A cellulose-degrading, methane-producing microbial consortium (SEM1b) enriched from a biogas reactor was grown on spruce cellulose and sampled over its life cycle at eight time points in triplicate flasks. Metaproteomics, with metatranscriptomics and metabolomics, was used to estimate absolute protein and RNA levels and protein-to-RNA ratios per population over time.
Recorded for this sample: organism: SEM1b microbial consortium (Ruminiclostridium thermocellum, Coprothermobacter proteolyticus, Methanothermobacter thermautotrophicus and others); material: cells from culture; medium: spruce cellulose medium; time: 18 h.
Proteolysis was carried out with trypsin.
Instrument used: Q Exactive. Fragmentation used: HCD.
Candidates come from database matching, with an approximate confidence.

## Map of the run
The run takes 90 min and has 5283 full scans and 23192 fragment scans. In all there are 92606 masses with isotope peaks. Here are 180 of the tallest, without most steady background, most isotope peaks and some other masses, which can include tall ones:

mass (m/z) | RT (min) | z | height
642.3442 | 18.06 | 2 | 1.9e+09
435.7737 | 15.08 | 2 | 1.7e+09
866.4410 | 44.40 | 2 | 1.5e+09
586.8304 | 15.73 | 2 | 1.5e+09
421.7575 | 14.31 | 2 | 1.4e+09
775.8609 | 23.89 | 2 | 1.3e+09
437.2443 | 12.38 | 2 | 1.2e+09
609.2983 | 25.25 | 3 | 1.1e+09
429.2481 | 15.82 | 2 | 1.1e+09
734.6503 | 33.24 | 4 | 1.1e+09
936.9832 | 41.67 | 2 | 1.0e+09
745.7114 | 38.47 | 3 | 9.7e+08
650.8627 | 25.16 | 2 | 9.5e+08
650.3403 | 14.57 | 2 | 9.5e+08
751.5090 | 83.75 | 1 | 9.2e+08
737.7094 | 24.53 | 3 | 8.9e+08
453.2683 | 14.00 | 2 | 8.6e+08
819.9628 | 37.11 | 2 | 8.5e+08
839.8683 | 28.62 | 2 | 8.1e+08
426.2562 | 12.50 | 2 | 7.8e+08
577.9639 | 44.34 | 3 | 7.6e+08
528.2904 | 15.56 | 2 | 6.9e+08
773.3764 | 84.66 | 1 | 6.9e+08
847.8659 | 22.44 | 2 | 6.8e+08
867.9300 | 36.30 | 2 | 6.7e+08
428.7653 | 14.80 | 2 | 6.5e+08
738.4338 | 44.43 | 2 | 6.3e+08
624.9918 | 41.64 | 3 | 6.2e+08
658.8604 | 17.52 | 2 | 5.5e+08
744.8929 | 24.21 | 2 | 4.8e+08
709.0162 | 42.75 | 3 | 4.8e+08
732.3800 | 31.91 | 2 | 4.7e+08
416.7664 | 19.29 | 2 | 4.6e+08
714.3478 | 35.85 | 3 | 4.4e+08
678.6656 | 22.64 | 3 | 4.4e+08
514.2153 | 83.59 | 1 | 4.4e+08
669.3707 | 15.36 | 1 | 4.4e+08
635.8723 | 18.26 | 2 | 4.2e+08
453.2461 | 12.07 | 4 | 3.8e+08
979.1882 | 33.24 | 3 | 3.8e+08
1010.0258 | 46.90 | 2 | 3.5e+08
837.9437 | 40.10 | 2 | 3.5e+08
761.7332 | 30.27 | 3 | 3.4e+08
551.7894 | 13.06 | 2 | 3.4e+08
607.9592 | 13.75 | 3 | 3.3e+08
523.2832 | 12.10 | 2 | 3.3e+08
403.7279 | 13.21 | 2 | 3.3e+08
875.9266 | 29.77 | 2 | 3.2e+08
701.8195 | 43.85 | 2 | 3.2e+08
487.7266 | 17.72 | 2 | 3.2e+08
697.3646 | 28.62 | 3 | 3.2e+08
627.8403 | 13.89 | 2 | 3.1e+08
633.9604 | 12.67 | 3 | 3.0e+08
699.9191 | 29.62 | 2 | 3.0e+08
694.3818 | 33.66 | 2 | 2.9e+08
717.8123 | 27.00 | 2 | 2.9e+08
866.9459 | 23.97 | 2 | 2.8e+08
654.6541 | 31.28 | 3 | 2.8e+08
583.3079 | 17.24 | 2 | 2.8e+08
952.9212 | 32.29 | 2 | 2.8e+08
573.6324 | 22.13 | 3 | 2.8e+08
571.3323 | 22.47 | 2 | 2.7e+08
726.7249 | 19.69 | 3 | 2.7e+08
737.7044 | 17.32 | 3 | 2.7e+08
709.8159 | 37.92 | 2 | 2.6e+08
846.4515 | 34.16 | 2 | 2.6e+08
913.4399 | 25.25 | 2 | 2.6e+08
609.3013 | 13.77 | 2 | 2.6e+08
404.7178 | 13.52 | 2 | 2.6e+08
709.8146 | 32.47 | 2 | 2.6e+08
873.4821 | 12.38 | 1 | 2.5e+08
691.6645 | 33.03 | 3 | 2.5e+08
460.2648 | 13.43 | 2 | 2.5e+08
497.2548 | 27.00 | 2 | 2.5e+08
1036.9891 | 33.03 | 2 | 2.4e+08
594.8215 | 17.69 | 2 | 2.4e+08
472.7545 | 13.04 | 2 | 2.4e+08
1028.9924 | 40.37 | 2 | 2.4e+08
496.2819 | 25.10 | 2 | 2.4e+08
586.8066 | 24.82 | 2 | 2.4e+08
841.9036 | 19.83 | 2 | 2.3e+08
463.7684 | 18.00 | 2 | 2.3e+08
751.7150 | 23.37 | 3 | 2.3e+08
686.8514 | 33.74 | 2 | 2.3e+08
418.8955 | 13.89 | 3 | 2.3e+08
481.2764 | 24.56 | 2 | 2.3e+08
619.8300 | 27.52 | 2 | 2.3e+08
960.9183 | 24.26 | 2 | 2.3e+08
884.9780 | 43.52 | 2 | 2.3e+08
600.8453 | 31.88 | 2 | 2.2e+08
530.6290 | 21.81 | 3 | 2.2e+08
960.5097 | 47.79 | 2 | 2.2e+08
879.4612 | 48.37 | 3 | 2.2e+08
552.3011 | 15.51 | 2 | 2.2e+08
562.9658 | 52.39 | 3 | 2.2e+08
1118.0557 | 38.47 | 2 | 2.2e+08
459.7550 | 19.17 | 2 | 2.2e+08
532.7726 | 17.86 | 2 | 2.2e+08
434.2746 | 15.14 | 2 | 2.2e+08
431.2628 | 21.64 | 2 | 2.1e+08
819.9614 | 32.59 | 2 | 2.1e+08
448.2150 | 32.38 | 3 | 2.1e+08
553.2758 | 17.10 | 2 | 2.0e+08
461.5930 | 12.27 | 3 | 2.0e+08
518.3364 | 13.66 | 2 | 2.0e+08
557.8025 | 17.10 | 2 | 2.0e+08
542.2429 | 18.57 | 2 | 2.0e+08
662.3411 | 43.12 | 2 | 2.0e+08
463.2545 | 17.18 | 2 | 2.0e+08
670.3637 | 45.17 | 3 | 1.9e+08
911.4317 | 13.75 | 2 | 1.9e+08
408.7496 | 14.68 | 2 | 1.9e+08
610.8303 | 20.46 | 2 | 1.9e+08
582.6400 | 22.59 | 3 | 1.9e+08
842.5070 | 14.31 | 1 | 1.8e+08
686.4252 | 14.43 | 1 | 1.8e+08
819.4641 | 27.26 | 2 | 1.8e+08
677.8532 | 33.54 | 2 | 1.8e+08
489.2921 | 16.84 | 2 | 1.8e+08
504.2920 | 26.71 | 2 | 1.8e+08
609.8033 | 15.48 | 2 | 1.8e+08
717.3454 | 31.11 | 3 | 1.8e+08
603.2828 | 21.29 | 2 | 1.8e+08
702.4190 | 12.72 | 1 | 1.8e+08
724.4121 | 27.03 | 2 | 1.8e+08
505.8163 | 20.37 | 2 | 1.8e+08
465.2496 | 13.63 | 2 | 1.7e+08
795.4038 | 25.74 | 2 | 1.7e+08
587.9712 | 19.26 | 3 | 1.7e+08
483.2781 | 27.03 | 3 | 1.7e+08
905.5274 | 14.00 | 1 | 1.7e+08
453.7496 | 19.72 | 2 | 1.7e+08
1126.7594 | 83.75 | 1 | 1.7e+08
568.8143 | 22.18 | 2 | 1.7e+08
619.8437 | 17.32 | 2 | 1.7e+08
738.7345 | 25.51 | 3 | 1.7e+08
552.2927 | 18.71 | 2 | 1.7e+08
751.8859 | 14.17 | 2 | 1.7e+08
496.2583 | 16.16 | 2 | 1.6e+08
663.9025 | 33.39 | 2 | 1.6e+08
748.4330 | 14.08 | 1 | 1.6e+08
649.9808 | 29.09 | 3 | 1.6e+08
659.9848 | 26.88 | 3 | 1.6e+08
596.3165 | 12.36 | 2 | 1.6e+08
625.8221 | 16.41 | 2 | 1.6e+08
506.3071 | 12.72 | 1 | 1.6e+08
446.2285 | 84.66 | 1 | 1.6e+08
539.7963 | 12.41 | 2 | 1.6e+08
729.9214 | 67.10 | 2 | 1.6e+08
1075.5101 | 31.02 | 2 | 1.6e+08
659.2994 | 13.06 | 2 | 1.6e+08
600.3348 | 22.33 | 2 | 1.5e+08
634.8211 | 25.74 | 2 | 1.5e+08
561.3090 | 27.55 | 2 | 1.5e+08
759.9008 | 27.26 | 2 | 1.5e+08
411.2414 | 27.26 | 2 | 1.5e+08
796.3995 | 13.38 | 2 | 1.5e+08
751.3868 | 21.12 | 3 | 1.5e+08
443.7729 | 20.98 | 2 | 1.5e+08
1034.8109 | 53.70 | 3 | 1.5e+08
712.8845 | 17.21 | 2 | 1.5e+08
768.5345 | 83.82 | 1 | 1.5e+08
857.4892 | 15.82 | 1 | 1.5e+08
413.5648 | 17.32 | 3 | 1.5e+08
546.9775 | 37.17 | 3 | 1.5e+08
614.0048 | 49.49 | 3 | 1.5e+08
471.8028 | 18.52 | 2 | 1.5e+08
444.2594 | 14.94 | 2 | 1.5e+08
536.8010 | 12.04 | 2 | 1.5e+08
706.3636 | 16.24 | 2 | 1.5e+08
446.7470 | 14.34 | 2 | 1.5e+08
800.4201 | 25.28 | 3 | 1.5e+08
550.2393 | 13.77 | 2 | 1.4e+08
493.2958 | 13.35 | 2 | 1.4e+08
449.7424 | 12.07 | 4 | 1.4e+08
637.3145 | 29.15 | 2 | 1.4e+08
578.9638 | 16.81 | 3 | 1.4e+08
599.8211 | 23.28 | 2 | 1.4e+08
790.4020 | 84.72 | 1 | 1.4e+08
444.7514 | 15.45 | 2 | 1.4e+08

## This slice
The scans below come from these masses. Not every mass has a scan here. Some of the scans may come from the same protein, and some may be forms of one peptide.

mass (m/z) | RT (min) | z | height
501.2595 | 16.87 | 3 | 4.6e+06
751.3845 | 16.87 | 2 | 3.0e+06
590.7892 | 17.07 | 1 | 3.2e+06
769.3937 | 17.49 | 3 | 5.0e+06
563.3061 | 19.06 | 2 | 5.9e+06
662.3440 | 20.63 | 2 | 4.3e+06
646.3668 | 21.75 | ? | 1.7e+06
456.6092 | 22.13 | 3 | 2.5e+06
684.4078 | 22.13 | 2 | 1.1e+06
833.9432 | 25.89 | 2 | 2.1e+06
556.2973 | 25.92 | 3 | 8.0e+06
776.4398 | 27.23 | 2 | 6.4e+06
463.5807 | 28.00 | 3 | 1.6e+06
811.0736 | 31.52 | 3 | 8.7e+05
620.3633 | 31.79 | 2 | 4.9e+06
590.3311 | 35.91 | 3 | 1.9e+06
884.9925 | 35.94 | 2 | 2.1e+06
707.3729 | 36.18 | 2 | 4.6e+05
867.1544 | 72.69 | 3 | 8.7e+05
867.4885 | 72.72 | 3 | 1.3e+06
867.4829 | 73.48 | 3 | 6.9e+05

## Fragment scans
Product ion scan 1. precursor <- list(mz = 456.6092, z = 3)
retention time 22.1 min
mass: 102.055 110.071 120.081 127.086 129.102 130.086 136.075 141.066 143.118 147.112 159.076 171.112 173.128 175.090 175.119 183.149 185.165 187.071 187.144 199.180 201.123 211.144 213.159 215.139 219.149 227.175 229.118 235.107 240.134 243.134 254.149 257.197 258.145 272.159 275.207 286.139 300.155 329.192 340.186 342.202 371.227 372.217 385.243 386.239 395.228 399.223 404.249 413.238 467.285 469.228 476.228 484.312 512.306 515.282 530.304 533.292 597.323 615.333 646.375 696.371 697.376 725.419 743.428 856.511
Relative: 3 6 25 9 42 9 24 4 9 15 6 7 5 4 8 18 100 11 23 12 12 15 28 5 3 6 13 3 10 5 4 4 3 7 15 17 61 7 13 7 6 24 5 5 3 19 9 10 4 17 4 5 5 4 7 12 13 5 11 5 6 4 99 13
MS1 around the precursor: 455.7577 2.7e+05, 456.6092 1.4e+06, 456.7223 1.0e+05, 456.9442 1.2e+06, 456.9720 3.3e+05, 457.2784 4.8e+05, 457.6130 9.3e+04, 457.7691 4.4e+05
Marked peaks:
147.112  y1 +K
275.207  y2 +K
404.249  y3 +E
533.292  y4 +E
646.375  y5 +L
743.428  y6 +P
372.217  y6++
856.511  y7 +L
213.159  b2 +LV
399.223  b4 +AD
512.306  b5 +L
129.102  y1-H2O
130.086  y1-NH3
257.197  y2-H2O
386.239  y3-H2O
515.282  y4-H2O
258.145  y4-H2O++
725.419  y6-H2O
185.165  a2
371.227  a4
484.312  a5
143.118  VA-CO internal
159.076  AD-CO internal
171.112  VA internal
183.149  LP-CO internal
187.071  AD internal
199.180  LL-CO internal
201.123  DL-CO internal
211.144  LP internal
215.139  LE-CO internal
227.175  LL internal
229.118  DL internal
243.134  LE internal
286.139  VAD internal
300.155  ADL internal
340.186  PLE internal
342.202  DLL internal
413.238  ADLL internal
469.228  PLEE internal
597.323  PLEEK internal
102.055  immonium E
Ranking:
* LVADLLPLEEKK 99%

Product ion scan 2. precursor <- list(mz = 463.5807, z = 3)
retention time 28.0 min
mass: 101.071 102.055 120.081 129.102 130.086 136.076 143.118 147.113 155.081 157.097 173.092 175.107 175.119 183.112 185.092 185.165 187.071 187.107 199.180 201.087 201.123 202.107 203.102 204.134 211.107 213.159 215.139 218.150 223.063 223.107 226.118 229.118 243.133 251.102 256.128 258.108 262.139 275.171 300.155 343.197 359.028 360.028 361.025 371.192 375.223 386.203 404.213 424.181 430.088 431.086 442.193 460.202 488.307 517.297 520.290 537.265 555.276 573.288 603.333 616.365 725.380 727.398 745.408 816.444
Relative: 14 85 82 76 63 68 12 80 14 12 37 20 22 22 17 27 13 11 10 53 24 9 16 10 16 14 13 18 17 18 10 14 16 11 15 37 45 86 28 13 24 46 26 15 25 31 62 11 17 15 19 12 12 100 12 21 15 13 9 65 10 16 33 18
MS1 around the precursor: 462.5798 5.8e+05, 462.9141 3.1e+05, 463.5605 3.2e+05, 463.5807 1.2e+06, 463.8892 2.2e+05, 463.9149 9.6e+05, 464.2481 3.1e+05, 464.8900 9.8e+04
Marked peaks:
147.113  y1 +K
218.150  y2 +A
275.171  y3 +G
404.213  y4 +E
517.297  y5 +L
616.365  y6 +V
745.408  y7 +E
816.444  y8 +A
203.102  b2 +TT
460.202  b5 +AEG
573.288  b6 +L
129.102  y1-H2O
130.086  y1-NH3
201.123  y2-NH3
386.203  y4-H2O
727.398  y7-H2O
185.092  b2-H2O
256.128  b3-H2O
442.193  b5-H2O
555.276  b6-H2O
175.107  a2
155.081  TA-H2O internal
173.092  TA internal
185.165  VL-CO internal
187.071  EG internal
201.087  AE internal
211.107  EV-H2O internal
213.159  VL internal
215.139  LE-CO internal
229.118  EV internal
243.133  LE internal
258.108  AEG internal
300.155  EGL internal
371.192  AEGL internal
102.055  immonium E
Ranking:
* TTAEGLAEVLEGAK 99%

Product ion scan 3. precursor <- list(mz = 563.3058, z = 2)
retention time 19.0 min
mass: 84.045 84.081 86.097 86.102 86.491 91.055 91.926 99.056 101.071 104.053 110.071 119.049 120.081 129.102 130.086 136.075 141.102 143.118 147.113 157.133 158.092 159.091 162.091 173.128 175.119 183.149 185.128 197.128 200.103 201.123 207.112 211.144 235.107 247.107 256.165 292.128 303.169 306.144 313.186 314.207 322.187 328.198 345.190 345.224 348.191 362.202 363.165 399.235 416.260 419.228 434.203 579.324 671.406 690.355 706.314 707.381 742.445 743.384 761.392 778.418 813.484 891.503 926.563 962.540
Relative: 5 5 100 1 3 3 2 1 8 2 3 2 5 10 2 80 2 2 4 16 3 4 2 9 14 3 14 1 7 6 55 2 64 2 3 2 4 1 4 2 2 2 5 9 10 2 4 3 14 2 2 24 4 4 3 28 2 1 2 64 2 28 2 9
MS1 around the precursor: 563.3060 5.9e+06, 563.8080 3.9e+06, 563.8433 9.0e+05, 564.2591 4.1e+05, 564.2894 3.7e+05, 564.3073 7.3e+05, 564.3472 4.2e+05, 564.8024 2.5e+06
Marked peaks:
175.119  y1 +R
345.224  y3 +GL
416.260  y4 +A
579.324  y5 +Y
707.381  y6 +Q
778.418  y7 +A
891.503  y8 +I
962.540  y9 +A
235.107  b2 +YA
348.191  b3 +I
419.228  b4 +A
158.092  y1-NH3
328.198  y3-NH3
399.235  y4-NH3
690.355  y6-NH3
761.392  y7-NH3
207.112  a2
157.133  AI-CO internal
185.128  AI internal
200.103  AQ internal
256.165  AIA internal
292.128  QY internal
313.186  IAQ internal
363.165  AQY internal
434.203  AQYA internal
84.045  immonium Q-NH3
86.097  immonium L/I
101.071  immonium Q
136.075  immonium Y
Ranking:
* YAIAQYAGLR 99%

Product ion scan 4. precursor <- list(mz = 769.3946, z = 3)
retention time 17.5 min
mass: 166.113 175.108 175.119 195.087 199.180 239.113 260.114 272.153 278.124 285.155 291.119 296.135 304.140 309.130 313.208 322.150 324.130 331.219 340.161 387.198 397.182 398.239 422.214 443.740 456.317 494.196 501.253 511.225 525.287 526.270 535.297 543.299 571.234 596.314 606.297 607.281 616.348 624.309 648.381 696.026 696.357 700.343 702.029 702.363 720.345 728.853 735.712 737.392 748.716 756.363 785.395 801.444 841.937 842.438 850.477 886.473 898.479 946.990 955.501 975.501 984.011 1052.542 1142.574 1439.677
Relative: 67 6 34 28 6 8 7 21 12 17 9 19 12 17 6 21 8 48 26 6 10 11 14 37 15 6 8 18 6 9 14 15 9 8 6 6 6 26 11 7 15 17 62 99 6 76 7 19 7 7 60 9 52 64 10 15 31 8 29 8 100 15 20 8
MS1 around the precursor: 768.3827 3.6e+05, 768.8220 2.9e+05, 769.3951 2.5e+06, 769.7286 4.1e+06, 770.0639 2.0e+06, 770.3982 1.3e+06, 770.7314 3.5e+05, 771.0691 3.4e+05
Marked peaks:
175.119  y1 +R
331.219  y2 +R
166.113  y2++
543.299  y4 +PD
272.153  y4++
387.198  y6++ +TE
886.473  y7 +L
443.740  y7++
501.253  y8++ +D
700.343  y12++
728.853  y13++ +G
785.395  y14++ +I
841.937  y15++ +L
898.479  y16++ +L
955.501  y17++ +N
984.011  y18++ +G
1052.542  y19++ +H
702.029  y19+++
735.712  y20+++ +T
340.161  b3 +TTH
397.182  b4 +G
511.225  b5 +N
624.309  b6 +L
737.392  b7 +L
850.477  b8 +I
313.208  y2-H2O
525.287  y4-H2O
526.270  y4-NH3
756.363  y6-NH3
1439.677  y13-NH3
720.345  y13-NH3++
946.990  y17-NH3++
975.501  y18-NH3++
322.150  b3-H2O
494.196  b5-NH3
606.297  b6-H2O
607.281  b6-NH3
175.108  a2
596.314  a6
195.087  HG internal
239.113  TH internal
278.124  THG-H2O internal
285.155  GNL internal
296.135  THG internal
309.130  HGN internal
398.239  GNLL internal
422.214  HGNL internal
702.363  y19+++ iso1
842.438  y15++ iso1
Ranking:
* TTHGNLLIGPTAEDLTEPDRR 99%

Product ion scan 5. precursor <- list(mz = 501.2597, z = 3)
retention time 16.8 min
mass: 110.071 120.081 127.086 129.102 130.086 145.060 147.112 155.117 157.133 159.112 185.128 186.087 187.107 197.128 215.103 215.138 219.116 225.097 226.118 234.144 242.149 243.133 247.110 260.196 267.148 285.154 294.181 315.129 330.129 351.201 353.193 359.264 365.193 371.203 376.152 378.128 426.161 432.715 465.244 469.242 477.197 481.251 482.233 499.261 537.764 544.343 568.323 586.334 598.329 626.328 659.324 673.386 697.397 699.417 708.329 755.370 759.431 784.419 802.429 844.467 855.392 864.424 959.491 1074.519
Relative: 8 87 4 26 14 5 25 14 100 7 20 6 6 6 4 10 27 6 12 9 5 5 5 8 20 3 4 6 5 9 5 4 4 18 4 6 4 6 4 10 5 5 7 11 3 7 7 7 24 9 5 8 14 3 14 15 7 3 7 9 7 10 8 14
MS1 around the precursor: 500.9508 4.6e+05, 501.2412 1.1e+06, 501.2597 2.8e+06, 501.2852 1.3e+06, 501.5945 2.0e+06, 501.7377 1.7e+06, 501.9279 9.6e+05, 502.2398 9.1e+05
Marked peaks:
147.112  y1 +K
234.144  y2 +S
371.203  y3 +H
499.261  y4 +Q
598.329  y5 +V
697.397  y6 +V
844.467  y7 +F
959.491  y8 +D
1074.519  y9 +D
537.764  y9++
659.324  y12++ +GSV
185.128  b2 +AI
242.149  b3 +G
129.102  y1-H2O
130.086  y1-NH3
353.193  y3-H2O
481.251  y4-H2O
482.233  y4-NH3
157.133  a2
145.060  GS internal
159.112  SV-CO internal
187.107  SV internal
215.103  VD internal
225.097  HS internal
330.129  VDD internal
365.193  VQH internal
378.128  DDF internal
477.197  VDDF internal
110.071  immonium H
120.081  immonium F
Ranking:
* AIGSVDDFVVQHSK 99%

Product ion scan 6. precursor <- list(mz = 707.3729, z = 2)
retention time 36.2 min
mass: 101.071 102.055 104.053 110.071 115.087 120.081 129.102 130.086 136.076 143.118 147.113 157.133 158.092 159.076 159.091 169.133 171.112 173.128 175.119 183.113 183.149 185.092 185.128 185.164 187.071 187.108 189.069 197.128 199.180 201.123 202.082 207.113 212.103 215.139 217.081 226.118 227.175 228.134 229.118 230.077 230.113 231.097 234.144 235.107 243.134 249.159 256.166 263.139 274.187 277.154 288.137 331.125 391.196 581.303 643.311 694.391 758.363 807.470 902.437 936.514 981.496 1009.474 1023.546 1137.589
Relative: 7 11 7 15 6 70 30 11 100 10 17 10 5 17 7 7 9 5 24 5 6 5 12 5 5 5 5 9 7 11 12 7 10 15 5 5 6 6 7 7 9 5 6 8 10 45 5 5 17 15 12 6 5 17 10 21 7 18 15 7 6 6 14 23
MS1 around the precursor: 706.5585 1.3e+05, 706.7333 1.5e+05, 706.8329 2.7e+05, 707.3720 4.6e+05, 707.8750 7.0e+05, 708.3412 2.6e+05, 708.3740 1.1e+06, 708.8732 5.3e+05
Marked peaks:
175.119  y1 +R
581.303  y5
694.391  y6 +L
807.470  y7 +L
936.514  y8 +E
1023.546  y9 +S
1137.589  y10 +N
277.154  b2 +YL
391.196  b3 +N
158.092  y1-NH3
249.159  a2
159.076  SA internal
173.128  LS-CO internal
183.113  LS-H2O internal
199.180  LL-CO internal
201.123  LS internal
202.082  NS internal
215.139  EL-CO internal
217.081  SE internal
227.175  LL internal
228.134  LN internal
243.134  EL internal
331.125  NSE internal
102.055  immonium E
120.081  immonium F
136.076  immonium Y
Ranking:
* YLNSELLSAFTR 99%

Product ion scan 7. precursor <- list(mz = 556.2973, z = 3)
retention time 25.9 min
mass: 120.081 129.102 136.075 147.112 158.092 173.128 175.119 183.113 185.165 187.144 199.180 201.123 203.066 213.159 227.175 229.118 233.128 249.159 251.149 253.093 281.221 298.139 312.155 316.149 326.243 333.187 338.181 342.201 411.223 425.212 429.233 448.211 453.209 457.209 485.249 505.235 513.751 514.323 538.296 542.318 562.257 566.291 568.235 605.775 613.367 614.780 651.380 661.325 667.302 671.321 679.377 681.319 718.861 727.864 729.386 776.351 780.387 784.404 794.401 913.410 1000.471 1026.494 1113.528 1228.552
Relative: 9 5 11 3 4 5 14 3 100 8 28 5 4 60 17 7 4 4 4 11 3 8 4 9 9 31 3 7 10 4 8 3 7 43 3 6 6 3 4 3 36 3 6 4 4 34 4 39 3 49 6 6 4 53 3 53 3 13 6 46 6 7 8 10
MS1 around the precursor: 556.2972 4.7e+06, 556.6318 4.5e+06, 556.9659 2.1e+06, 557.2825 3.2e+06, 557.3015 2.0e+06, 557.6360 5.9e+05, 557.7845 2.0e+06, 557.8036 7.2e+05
Marked peaks:
175.119  y1 +R
333.187  y3 +AS
448.211  y4 +D
505.235  y5 +G
562.257  y6 +G
661.325  y7 +V
776.351  y8 +D
913.410  y9 +H
457.209  y9++
1026.494  y10 +L
513.751  y10++
1113.528  y11 +S
1228.552  y12 +D
614.780  y12++
671.321  y13++ +L
727.864  y14++ +L
784.404  y15++ +L
213.159  b2 +VL
326.243  b3 +L
158.092  y1-NH3
605.775  y12-H2O++
718.861  y14-H2O++
185.165  a2
173.128  SL-CO internal
183.113  SL-H2O internal
199.180  LL-CO internal
201.123  SL internal
203.066  DS internal
227.175  LL internal
229.118  LD internal
251.149  LH internal
253.093  HD internal
298.139  LDS-H2O internal
316.149  LDS internal
338.181  SLH internal
342.201  LLD internal
429.233  LLDS internal
453.209  DSLH internal
Ranking:
* VLLLDSLHDVGGDASR 99%

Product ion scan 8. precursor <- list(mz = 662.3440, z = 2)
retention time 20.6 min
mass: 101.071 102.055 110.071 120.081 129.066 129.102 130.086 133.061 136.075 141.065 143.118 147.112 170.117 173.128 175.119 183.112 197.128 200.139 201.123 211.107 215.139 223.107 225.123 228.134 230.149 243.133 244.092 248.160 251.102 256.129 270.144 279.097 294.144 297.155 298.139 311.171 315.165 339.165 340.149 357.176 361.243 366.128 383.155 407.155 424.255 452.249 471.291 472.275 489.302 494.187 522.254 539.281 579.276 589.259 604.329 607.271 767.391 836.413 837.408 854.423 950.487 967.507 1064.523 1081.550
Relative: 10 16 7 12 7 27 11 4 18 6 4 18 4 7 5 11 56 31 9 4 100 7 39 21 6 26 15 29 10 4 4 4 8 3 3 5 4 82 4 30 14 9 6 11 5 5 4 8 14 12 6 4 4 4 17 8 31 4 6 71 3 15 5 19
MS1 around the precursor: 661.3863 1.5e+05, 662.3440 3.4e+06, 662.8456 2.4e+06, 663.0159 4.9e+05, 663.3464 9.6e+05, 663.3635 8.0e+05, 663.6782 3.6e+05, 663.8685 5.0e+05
Marked peaks:
147.112  y1 +K
248.160  y2 +T
361.243  y3 +I
489.302  y4 +Q
604.329  y5 +D
767.391  y6 +Y
854.423  y7 +S
967.507  y8 +L
1081.550  y9 +N
243.133  b2 +EL
357.176  b3 +N
129.102  y1-H2O
130.086  y1-NH3
230.149  y2-H2O
471.291  y4-H2O
472.275  y4-NH3
836.413  y7-H2O
950.487  y8-NH3
1064.523  y9-NH3
225.123  b2-H2O
339.165  b3-H2O
340.149  b3-NH3
452.249  b4-H2O
539.281  b5-H2O
102.055  a1
215.139  a2
173.128  LS-CO internal
183.112  LS-H2O internal
200.139  LN-CO internal
201.123  LS internal
223.107  SY-CO internal
228.134  LN internal
244.092  DQ internal
251.102  SY internal
279.097  YD internal
297.155  NLS-H2O internal
315.165  NLS internal
366.128  SYD internal
407.155  YDQ internal
494.187  SYDQ internal
101.071  immonium Q
136.075  immonium Y
Ranking:
* ELNLSYDQITK 99%

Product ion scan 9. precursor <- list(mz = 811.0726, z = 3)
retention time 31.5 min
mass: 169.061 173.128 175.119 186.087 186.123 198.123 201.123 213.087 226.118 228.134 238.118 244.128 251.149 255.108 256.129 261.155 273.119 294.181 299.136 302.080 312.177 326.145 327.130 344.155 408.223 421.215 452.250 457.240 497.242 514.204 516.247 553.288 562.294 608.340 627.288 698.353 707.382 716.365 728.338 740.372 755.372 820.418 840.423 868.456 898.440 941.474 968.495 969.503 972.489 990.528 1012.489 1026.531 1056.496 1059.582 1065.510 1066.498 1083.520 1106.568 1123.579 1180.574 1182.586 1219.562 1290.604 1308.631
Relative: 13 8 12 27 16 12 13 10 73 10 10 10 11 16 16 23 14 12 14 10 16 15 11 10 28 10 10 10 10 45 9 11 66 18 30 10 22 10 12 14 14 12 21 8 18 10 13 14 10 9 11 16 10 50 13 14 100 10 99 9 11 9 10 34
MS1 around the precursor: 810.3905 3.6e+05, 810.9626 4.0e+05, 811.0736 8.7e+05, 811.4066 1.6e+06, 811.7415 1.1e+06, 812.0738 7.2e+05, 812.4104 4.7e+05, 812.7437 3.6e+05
Marked peaks:
261.155  y2 +NK
408.223  y3 +F
608.340  y5 +SI
755.372  y6 +M[+15.9949]
868.456  y7 +L
969.503  y8 +T
1026.531  y9 +G
1123.579  y10 +P
562.294  y10++
186.087  b2 +AN
273.119  b3 +S
344.155  b4 +A
457.240  b5 +I
707.382  b7 +LH
968.495  b10 +GGF
1083.520  b11 +D
1180.574  b12 +P
1308.631  b13 +Q
1012.489  b20++
244.128  y2-NH3
1059.582  y10-CH4SO
169.061  b2-NH3
255.108  b3-H2O
326.145  b4-H2O
327.130  b4-NH3
1065.510  b11-H2O
1066.498  b11-NH3
173.128  SI-CO internal
198.123  PQ-CO internal
201.123  SI internal
213.087  DP internal
226.118  PQ internal
238.118  PGT-H2O internal
251.149  LH internal
256.129  PGT internal
516.247  PGTLM[+15.9949] internal
Ranking:
* ANSAILHGGFDPQPGTLM[+15.9949]SIFNK 99%

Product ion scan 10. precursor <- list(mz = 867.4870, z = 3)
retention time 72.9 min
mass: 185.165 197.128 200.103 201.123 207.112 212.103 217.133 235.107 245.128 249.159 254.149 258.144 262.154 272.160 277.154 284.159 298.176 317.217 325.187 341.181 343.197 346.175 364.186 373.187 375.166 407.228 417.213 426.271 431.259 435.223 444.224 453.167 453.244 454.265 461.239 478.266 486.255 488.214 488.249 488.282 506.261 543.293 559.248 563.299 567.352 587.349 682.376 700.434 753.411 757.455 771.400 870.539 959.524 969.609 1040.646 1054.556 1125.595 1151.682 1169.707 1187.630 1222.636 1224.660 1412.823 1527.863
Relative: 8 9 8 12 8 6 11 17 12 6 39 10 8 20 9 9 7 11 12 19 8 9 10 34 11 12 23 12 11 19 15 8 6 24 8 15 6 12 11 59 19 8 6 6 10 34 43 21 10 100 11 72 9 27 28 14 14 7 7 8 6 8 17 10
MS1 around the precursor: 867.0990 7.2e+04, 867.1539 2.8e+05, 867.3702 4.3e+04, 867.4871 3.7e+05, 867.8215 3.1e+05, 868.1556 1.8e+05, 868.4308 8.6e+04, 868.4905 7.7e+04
Marked peaks:
317.217  y3 +GLK
431.259  y4 +N
488.282  y5 +G
587.349  y6 +V
700.434  y7 +L
757.455  y8 +G
870.539  y9 +I
969.609  y10 +V
1040.646  y11 +A
1412.823  y14 +PFQ
1527.863  y15 +D
272.160  b3 +ASL
435.223  b4 +Y
506.261  b5 +A
959.524  b10
1187.630  b12 +ID
1151.682  y12-NH3
254.149  b3-H2O
417.213  b4-H2O
488.249  b5-H2O
771.400  b8-H2O
407.228  a4
478.266  a5
197.128  PV internal
200.103  QA internal
201.123  SL internal
207.112  YA-CO internal
217.133  PF-CO internal
235.107  YA internal
245.128  PF internal
249.159  LY-CO internal
258.144  SGI internal
277.154  LY internal
284.159  PVS internal
341.181  PVSG internal
346.175  SLY-H2O internal
364.186  SLY internal
373.187  PFQ internal
444.224  PFQA internal
454.265  PVSGI internal
488.214  DPFQ internal
543.293  PFQAV internal
567.352  PVSGII internal
Ranking:
* ASLYAPVSGIIDPFQAVIGLVGNGLK selected as M+1 99%

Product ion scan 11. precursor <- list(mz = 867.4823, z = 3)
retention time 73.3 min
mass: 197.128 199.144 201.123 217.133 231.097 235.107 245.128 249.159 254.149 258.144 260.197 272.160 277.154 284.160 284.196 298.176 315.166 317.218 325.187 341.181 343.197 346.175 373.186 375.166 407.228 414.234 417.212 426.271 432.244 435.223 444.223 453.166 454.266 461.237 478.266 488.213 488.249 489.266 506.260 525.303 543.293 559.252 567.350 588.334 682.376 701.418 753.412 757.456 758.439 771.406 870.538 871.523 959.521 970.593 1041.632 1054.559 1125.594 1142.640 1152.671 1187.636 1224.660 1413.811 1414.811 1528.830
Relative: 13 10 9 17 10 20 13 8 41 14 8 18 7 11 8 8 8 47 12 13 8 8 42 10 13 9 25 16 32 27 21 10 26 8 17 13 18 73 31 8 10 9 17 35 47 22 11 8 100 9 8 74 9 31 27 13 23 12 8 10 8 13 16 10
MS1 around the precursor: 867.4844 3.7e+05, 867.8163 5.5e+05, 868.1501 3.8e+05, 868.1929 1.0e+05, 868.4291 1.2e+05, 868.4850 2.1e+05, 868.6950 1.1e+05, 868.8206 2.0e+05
Marked peaks:
260.197  y2 +LK
317.218  y3 +G
432.244  y4 +N[+0.9840]
489.266  y5 +G
588.334  y6 +V
701.418  y7 +L
758.439  y8 +G
871.523  y9 +I
970.593  y10 +V
1041.632  y11 +A
1413.811  y14 +PFQ
1528.830  y15 +D
272.160  b3 +ASL
435.223  b4 +Y
506.260  b5 +A
959.521  b10
1187.636  b12 +ID
414.234  y4-H2O
1152.671  y12-NH3
254.149  b3-H2O
417.212  b4-H2O
488.249  b5-H2O
771.406  b8-H2O
407.228  a4
478.266  a5
197.128  PV internal
201.123  SL internal
217.133  PF-CO internal
235.107  YA internal
245.128  PF internal
249.159  LY-CO internal
258.144  SGI internal
277.154  LY internal
284.160  PVS internal
284.196  GII internal
341.181  PVSG internal
373.186  PFQ internal
444.223  PFQA internal
454.266  PVSGI internal
488.213  DPFQ internal
543.293  PFQAV internal
567.350  PVSGII internal
1414.811  y14 iso1
Ranking:
* ASLYAPVSGIIDPFQAVIGLVGN[+0.9840]GLK 99%

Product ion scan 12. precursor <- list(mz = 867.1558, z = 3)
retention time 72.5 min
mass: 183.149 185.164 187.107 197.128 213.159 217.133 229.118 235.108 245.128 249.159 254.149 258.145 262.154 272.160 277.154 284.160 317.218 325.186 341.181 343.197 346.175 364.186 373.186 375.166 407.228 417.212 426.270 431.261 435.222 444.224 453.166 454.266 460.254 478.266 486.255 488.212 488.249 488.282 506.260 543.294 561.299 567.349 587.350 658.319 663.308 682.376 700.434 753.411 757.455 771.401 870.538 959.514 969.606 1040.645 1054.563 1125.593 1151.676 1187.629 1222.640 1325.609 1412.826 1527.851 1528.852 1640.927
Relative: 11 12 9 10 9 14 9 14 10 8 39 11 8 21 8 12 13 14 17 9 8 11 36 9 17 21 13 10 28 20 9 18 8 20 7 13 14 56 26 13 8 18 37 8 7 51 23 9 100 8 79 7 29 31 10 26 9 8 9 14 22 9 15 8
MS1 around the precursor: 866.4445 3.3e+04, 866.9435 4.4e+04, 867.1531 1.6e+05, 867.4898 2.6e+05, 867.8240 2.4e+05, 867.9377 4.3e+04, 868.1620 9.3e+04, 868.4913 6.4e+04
Against scan 11, the neutral mass is about 0.98 Da lighter. Shared peaks include that scan's b3, b4, b5, b10, b12 and y3. Shifted by that mass: scan 11's y4 to 431.261, y5 to 488.282, y6 to 587.350, y7 to 700.434, y8 to 757.455.
Marked peaks:
317.218  y3 +GLK
431.261  y4 +N
488.282  y5 +G
587.350  y6 +V
700.434  y7 +L
757.455  y8 +G
870.538  y9 +I
969.606  y10 +V
1040.645  y11 +A
1412.826  y14 +PFQ
1527.851  y15 +D
1640.927  y16 +I
272.160  b3 +ASL
435.222  b4 +Y
506.260  b5 +A
959.514  b10
1187.629  b12 +ID
1151.676  y12-NH3
254.149  b3-H2O
417.212  b4-H2O
488.249  b5-H2O
771.401  b8-H2O
407.228  a4
478.266  a5
185.164  VI-CO internal
187.107  VS internal
197.128  PV internal
213.159  VI internal
217.133  PF-CO internal
229.118  ID internal
235.108  YA internal
245.128  PF internal
249.159  LY-CO internal
258.145  SGI internal
277.154  LY internal
284.160  PVS internal
341.181  PVSG internal
346.175  SLY-H2O internal
364.186  SLY internal
373.186  PFQ internal
444.224  PFQA internal
454.266  PVSGI internal
488.212  DPFQ internal
543.294  PFQAV internal
567.349  PVSGII internal
1528.852  y15 iso1
Ranking:
* ASLYAPVSGIIDPFQAVIGLVGNGLK 99%

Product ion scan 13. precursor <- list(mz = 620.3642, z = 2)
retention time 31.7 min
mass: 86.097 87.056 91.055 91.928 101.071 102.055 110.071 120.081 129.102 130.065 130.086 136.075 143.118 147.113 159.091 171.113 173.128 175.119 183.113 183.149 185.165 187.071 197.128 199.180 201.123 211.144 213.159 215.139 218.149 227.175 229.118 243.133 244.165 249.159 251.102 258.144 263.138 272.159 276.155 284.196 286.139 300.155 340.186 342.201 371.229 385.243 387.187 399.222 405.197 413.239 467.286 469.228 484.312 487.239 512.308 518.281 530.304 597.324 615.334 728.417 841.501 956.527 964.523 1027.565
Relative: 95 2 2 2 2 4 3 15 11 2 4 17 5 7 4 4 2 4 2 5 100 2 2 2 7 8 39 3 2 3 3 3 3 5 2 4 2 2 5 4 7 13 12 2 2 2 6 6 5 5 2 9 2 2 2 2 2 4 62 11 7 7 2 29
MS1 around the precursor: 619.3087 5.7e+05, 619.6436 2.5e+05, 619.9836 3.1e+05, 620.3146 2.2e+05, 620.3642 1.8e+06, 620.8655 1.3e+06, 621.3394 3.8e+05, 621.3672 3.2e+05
Relative to scan 1, this peptide measures about 128.09 Da lighter. The peaks in common include scan 1's b2, b4, b5 and y1. Shifted by that mass: that scan's y3 to 276.155 (y2 here), y4 to 405.197 (y3 here), y5 to 518.281 (y4 here), y6 to 615.334 (y5 here), y7 to 728.417 (y6 here).
Marked peaks:
147.113  y1 +K
276.155  y2 +E
405.197  y3 +E
518.281  y4 +L
615.334  y5 +P
728.417  y6 +L
841.501  y7 +L
956.527  y8 +D
1027.565  y9 +A
213.159  b2 +LV
284.196  b3 +A
399.222  b4 +D
512.308  b5 +L
129.102  y1-H2O
130.086  y1-NH3
258.144  y2-H2O
387.187  y3-H2O
597.324  y5-H2O
185.165  a2
371.229  a4
484.312  a5
143.118  VA-CO internal
171.113  VA internal
183.149  LP-CO internal
187.071  AD internal
199.180  LL-CO internal
201.123  DL-CO internal
211.144  LP internal
215.139  LE-CO internal
227.175  LL internal
229.118  DL internal
243.133  LE internal
286.139  VAD internal
300.155  ADL internal
340.186  PLE internal
342.201  DLL internal
413.239  ADLL internal
469.228  PLEE internal
86.097  immonium L/I
102.055  immonium E
Ranking:
* LVADLLPLEEK 99%

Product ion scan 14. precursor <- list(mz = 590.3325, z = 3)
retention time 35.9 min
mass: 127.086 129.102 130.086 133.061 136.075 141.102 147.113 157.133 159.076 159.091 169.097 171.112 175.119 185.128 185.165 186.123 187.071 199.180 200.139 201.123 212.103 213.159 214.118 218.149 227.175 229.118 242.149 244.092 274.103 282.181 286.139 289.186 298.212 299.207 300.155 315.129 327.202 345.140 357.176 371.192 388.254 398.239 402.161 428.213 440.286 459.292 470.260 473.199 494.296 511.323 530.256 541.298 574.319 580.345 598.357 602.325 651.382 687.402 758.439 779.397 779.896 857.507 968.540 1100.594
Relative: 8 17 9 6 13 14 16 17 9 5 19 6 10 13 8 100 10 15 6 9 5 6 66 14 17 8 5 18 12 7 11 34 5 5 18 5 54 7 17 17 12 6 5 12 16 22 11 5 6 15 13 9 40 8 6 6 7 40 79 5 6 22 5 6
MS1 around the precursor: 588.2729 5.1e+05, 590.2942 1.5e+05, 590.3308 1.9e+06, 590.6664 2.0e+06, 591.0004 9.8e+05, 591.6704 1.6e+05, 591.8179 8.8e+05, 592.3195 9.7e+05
Marked peaks:
147.113  y1 +K
218.149  y2 +A
289.186  y3 +A
388.254  y4 +V
459.292  y5 +A
574.319  y6 +D
687.402  y7 +I
758.439  y8 +A
857.507  y9 +V
1100.594  y11 +DQ
214.118  b2 +NV
327.202  b3 +L
440.286  b4 +L
511.323  b5 +A
598.357  b6 +S
129.102  y1-H2O
130.086  y1-NH3
200.139  y2-H2O
201.123  y2-NH3
968.540  y10-NH3
494.296  b5-NH3
580.345  b6-H2O
651.382  b7-H2O
186.123  a2
299.207  a3
157.133  LA-CO internal
159.076  AS internal
171.112  VA internal
185.128  LA internal
185.165  VL-CO internal
187.071  AD internal
199.180  LL-CO internal
213.159  VL internal
227.175  LL internal
229.118  ID internal
242.149  AVA internal
244.092  DQ internal
274.103  SAD internal
286.139  DAV internal
298.212  LLA internal
300.155  AID internal
315.129  ADQ internal
345.140  ASAD internal
357.176  DAVA internal
371.192  AIDA internal
402.161  SADQ internal
Ranking:
* NVLLASADQVAIDAVAAK 99%

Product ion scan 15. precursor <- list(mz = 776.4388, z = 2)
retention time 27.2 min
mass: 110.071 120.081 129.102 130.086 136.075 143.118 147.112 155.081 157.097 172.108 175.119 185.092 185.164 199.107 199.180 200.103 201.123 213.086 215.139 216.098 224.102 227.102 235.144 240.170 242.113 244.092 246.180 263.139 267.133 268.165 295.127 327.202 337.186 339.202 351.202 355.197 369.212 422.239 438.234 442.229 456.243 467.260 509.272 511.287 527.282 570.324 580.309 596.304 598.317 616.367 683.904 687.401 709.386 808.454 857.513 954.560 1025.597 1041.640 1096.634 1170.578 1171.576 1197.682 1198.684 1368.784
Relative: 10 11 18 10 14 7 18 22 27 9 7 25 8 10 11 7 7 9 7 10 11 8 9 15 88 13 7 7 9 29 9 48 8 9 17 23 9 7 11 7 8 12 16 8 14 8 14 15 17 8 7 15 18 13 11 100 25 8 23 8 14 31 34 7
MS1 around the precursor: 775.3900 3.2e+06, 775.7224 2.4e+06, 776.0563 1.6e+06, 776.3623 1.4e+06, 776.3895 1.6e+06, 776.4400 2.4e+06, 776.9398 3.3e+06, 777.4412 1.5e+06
Marked peaks:
147.112  y1 +K
246.180  y2 +V
616.367  y5 +QEL
687.401  y6 +A
857.513  y8 +GI
954.560  y9 +P
1025.597  y10 +A
1096.634  y11 +A
1197.682  y12 +T
185.092  b2 +SP
242.113  b3 +G
355.197  b4 +L
456.243  b5 +T
527.282  b6 +A
598.317  b7 +A
129.102  y1-H2O
130.086  y1-NH3
224.102  b3-H2O
337.186  b4-H2O
438.234  b5-H2O
509.272  b6-H2O
580.309  b7-H2O
157.097  a2
327.202  a4
570.324  a7
155.081  PG internal
172.108  AQ-CO internal
200.103  AQ internal
215.139  LT internal
268.165  PGL internal
339.202  APGI internal
369.212  PGLT internal
442.229  IAQE internal
467.260  PGIAQ internal
511.287  PGLTAA internal
596.304  PGIAQE internal
1198.684  y12 iso1
Ranking:
* SPGLTAAPGIAQELVK 99%

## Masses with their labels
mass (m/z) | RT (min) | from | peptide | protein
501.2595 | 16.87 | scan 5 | AIGSVDDFVVQHSK | Glycerol-3-phosphate dehydrogenase (B5Y791)
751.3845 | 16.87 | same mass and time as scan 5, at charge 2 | AIGSVDDFVVQHSK | Glycerol-3-phosphate dehydrogenase (B5Y791)
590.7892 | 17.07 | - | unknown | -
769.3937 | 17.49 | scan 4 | TTHGNLLIGPTAEDLTEPDRR | Glycerol-3-phosphate dehydrogenase (B5Y791)
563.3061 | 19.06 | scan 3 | YAIAQYAGLR | Glycerol-3-phosphate dehydrogenase (B5Y791)
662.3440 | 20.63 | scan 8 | ELNLSYDQITK | Glycerol-3-phosphate dehydrogenase (B5Y791)
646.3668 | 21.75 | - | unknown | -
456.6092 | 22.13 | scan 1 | LVADLLPLEEKK | Glycerol-3-phosphate dehydrogenase (B5Y791)
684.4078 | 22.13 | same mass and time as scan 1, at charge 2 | LVADLLPLEEKK | Glycerol-3-phosphate dehydrogenase (B5Y791)
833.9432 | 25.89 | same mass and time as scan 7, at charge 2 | VLLLDSLHDVGGDASR | Glycerol-3-phosphate dehydrogenase (B5Y791)
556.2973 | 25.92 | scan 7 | VLLLDSLHDVGGDASR | Glycerol-3-phosphate dehydrogenase (B5Y791)
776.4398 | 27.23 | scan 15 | SPGLTAAPGIAQELVK | Glycerol-3-phosphate dehydrogenase (B5Y791)
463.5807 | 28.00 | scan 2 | TTAEGLAEVLEGAK | Glycerol-3-phosphate dehydrogenase (B5Y791)
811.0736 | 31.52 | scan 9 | ANSAILHGGFDPQPGTLM[+15.9949]SIFNK | Glycerol-3-phosphate dehydrogenase (B5Y791)
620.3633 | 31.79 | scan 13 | LVADLLPLEEK | Glycerol-3-phosphate dehydrogenase (B5Y791)
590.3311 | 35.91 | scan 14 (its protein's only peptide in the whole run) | NVLLASADQVAIDAVAAK | Iron-sulfur cluster-binding protein (A3DEX2) (rests on one peptide)
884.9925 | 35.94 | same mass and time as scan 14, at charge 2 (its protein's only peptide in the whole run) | NVLLASADQVAIDAVAAK | Iron-sulfur cluster-binding protein (A3DEX2) (rests on one peptide)
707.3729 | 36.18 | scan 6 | YLNSELLSAFTR | Flavin oxidoreductase/NADH oxidase (L7VNF9)
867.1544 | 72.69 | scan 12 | ASLYAPVSGIIDPFQAVIGLVGNGLK | Glycerol-3-phosphate dehydrogenase (B5Y791)
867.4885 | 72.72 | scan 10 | ASLYAPVSGIIDPFQAVIGLVGNGLK selected as M+1 | Glycerol-3-phosphate dehydrogenase (B5Y791)
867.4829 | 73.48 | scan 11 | ASLYAPVSGIIDPFQAVIGLVGN[+0.9840]GLK | Glycerol-3-phosphate dehydrogenase (B5Y791)

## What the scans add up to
- Scans 1, 2, 3, 4, 5, 7, 8, 9, 10, 11, 12, 13 and 15: 11 peptides of Glycerol-3-phosphate dehydrogenase (COPRO5265_0270, B5Y791, Coprothermobacter proteolyticus). These scans cover residues 45-83, 153-178, 274-308, 318-341, 354-381 and 469-479 of its 496 residues.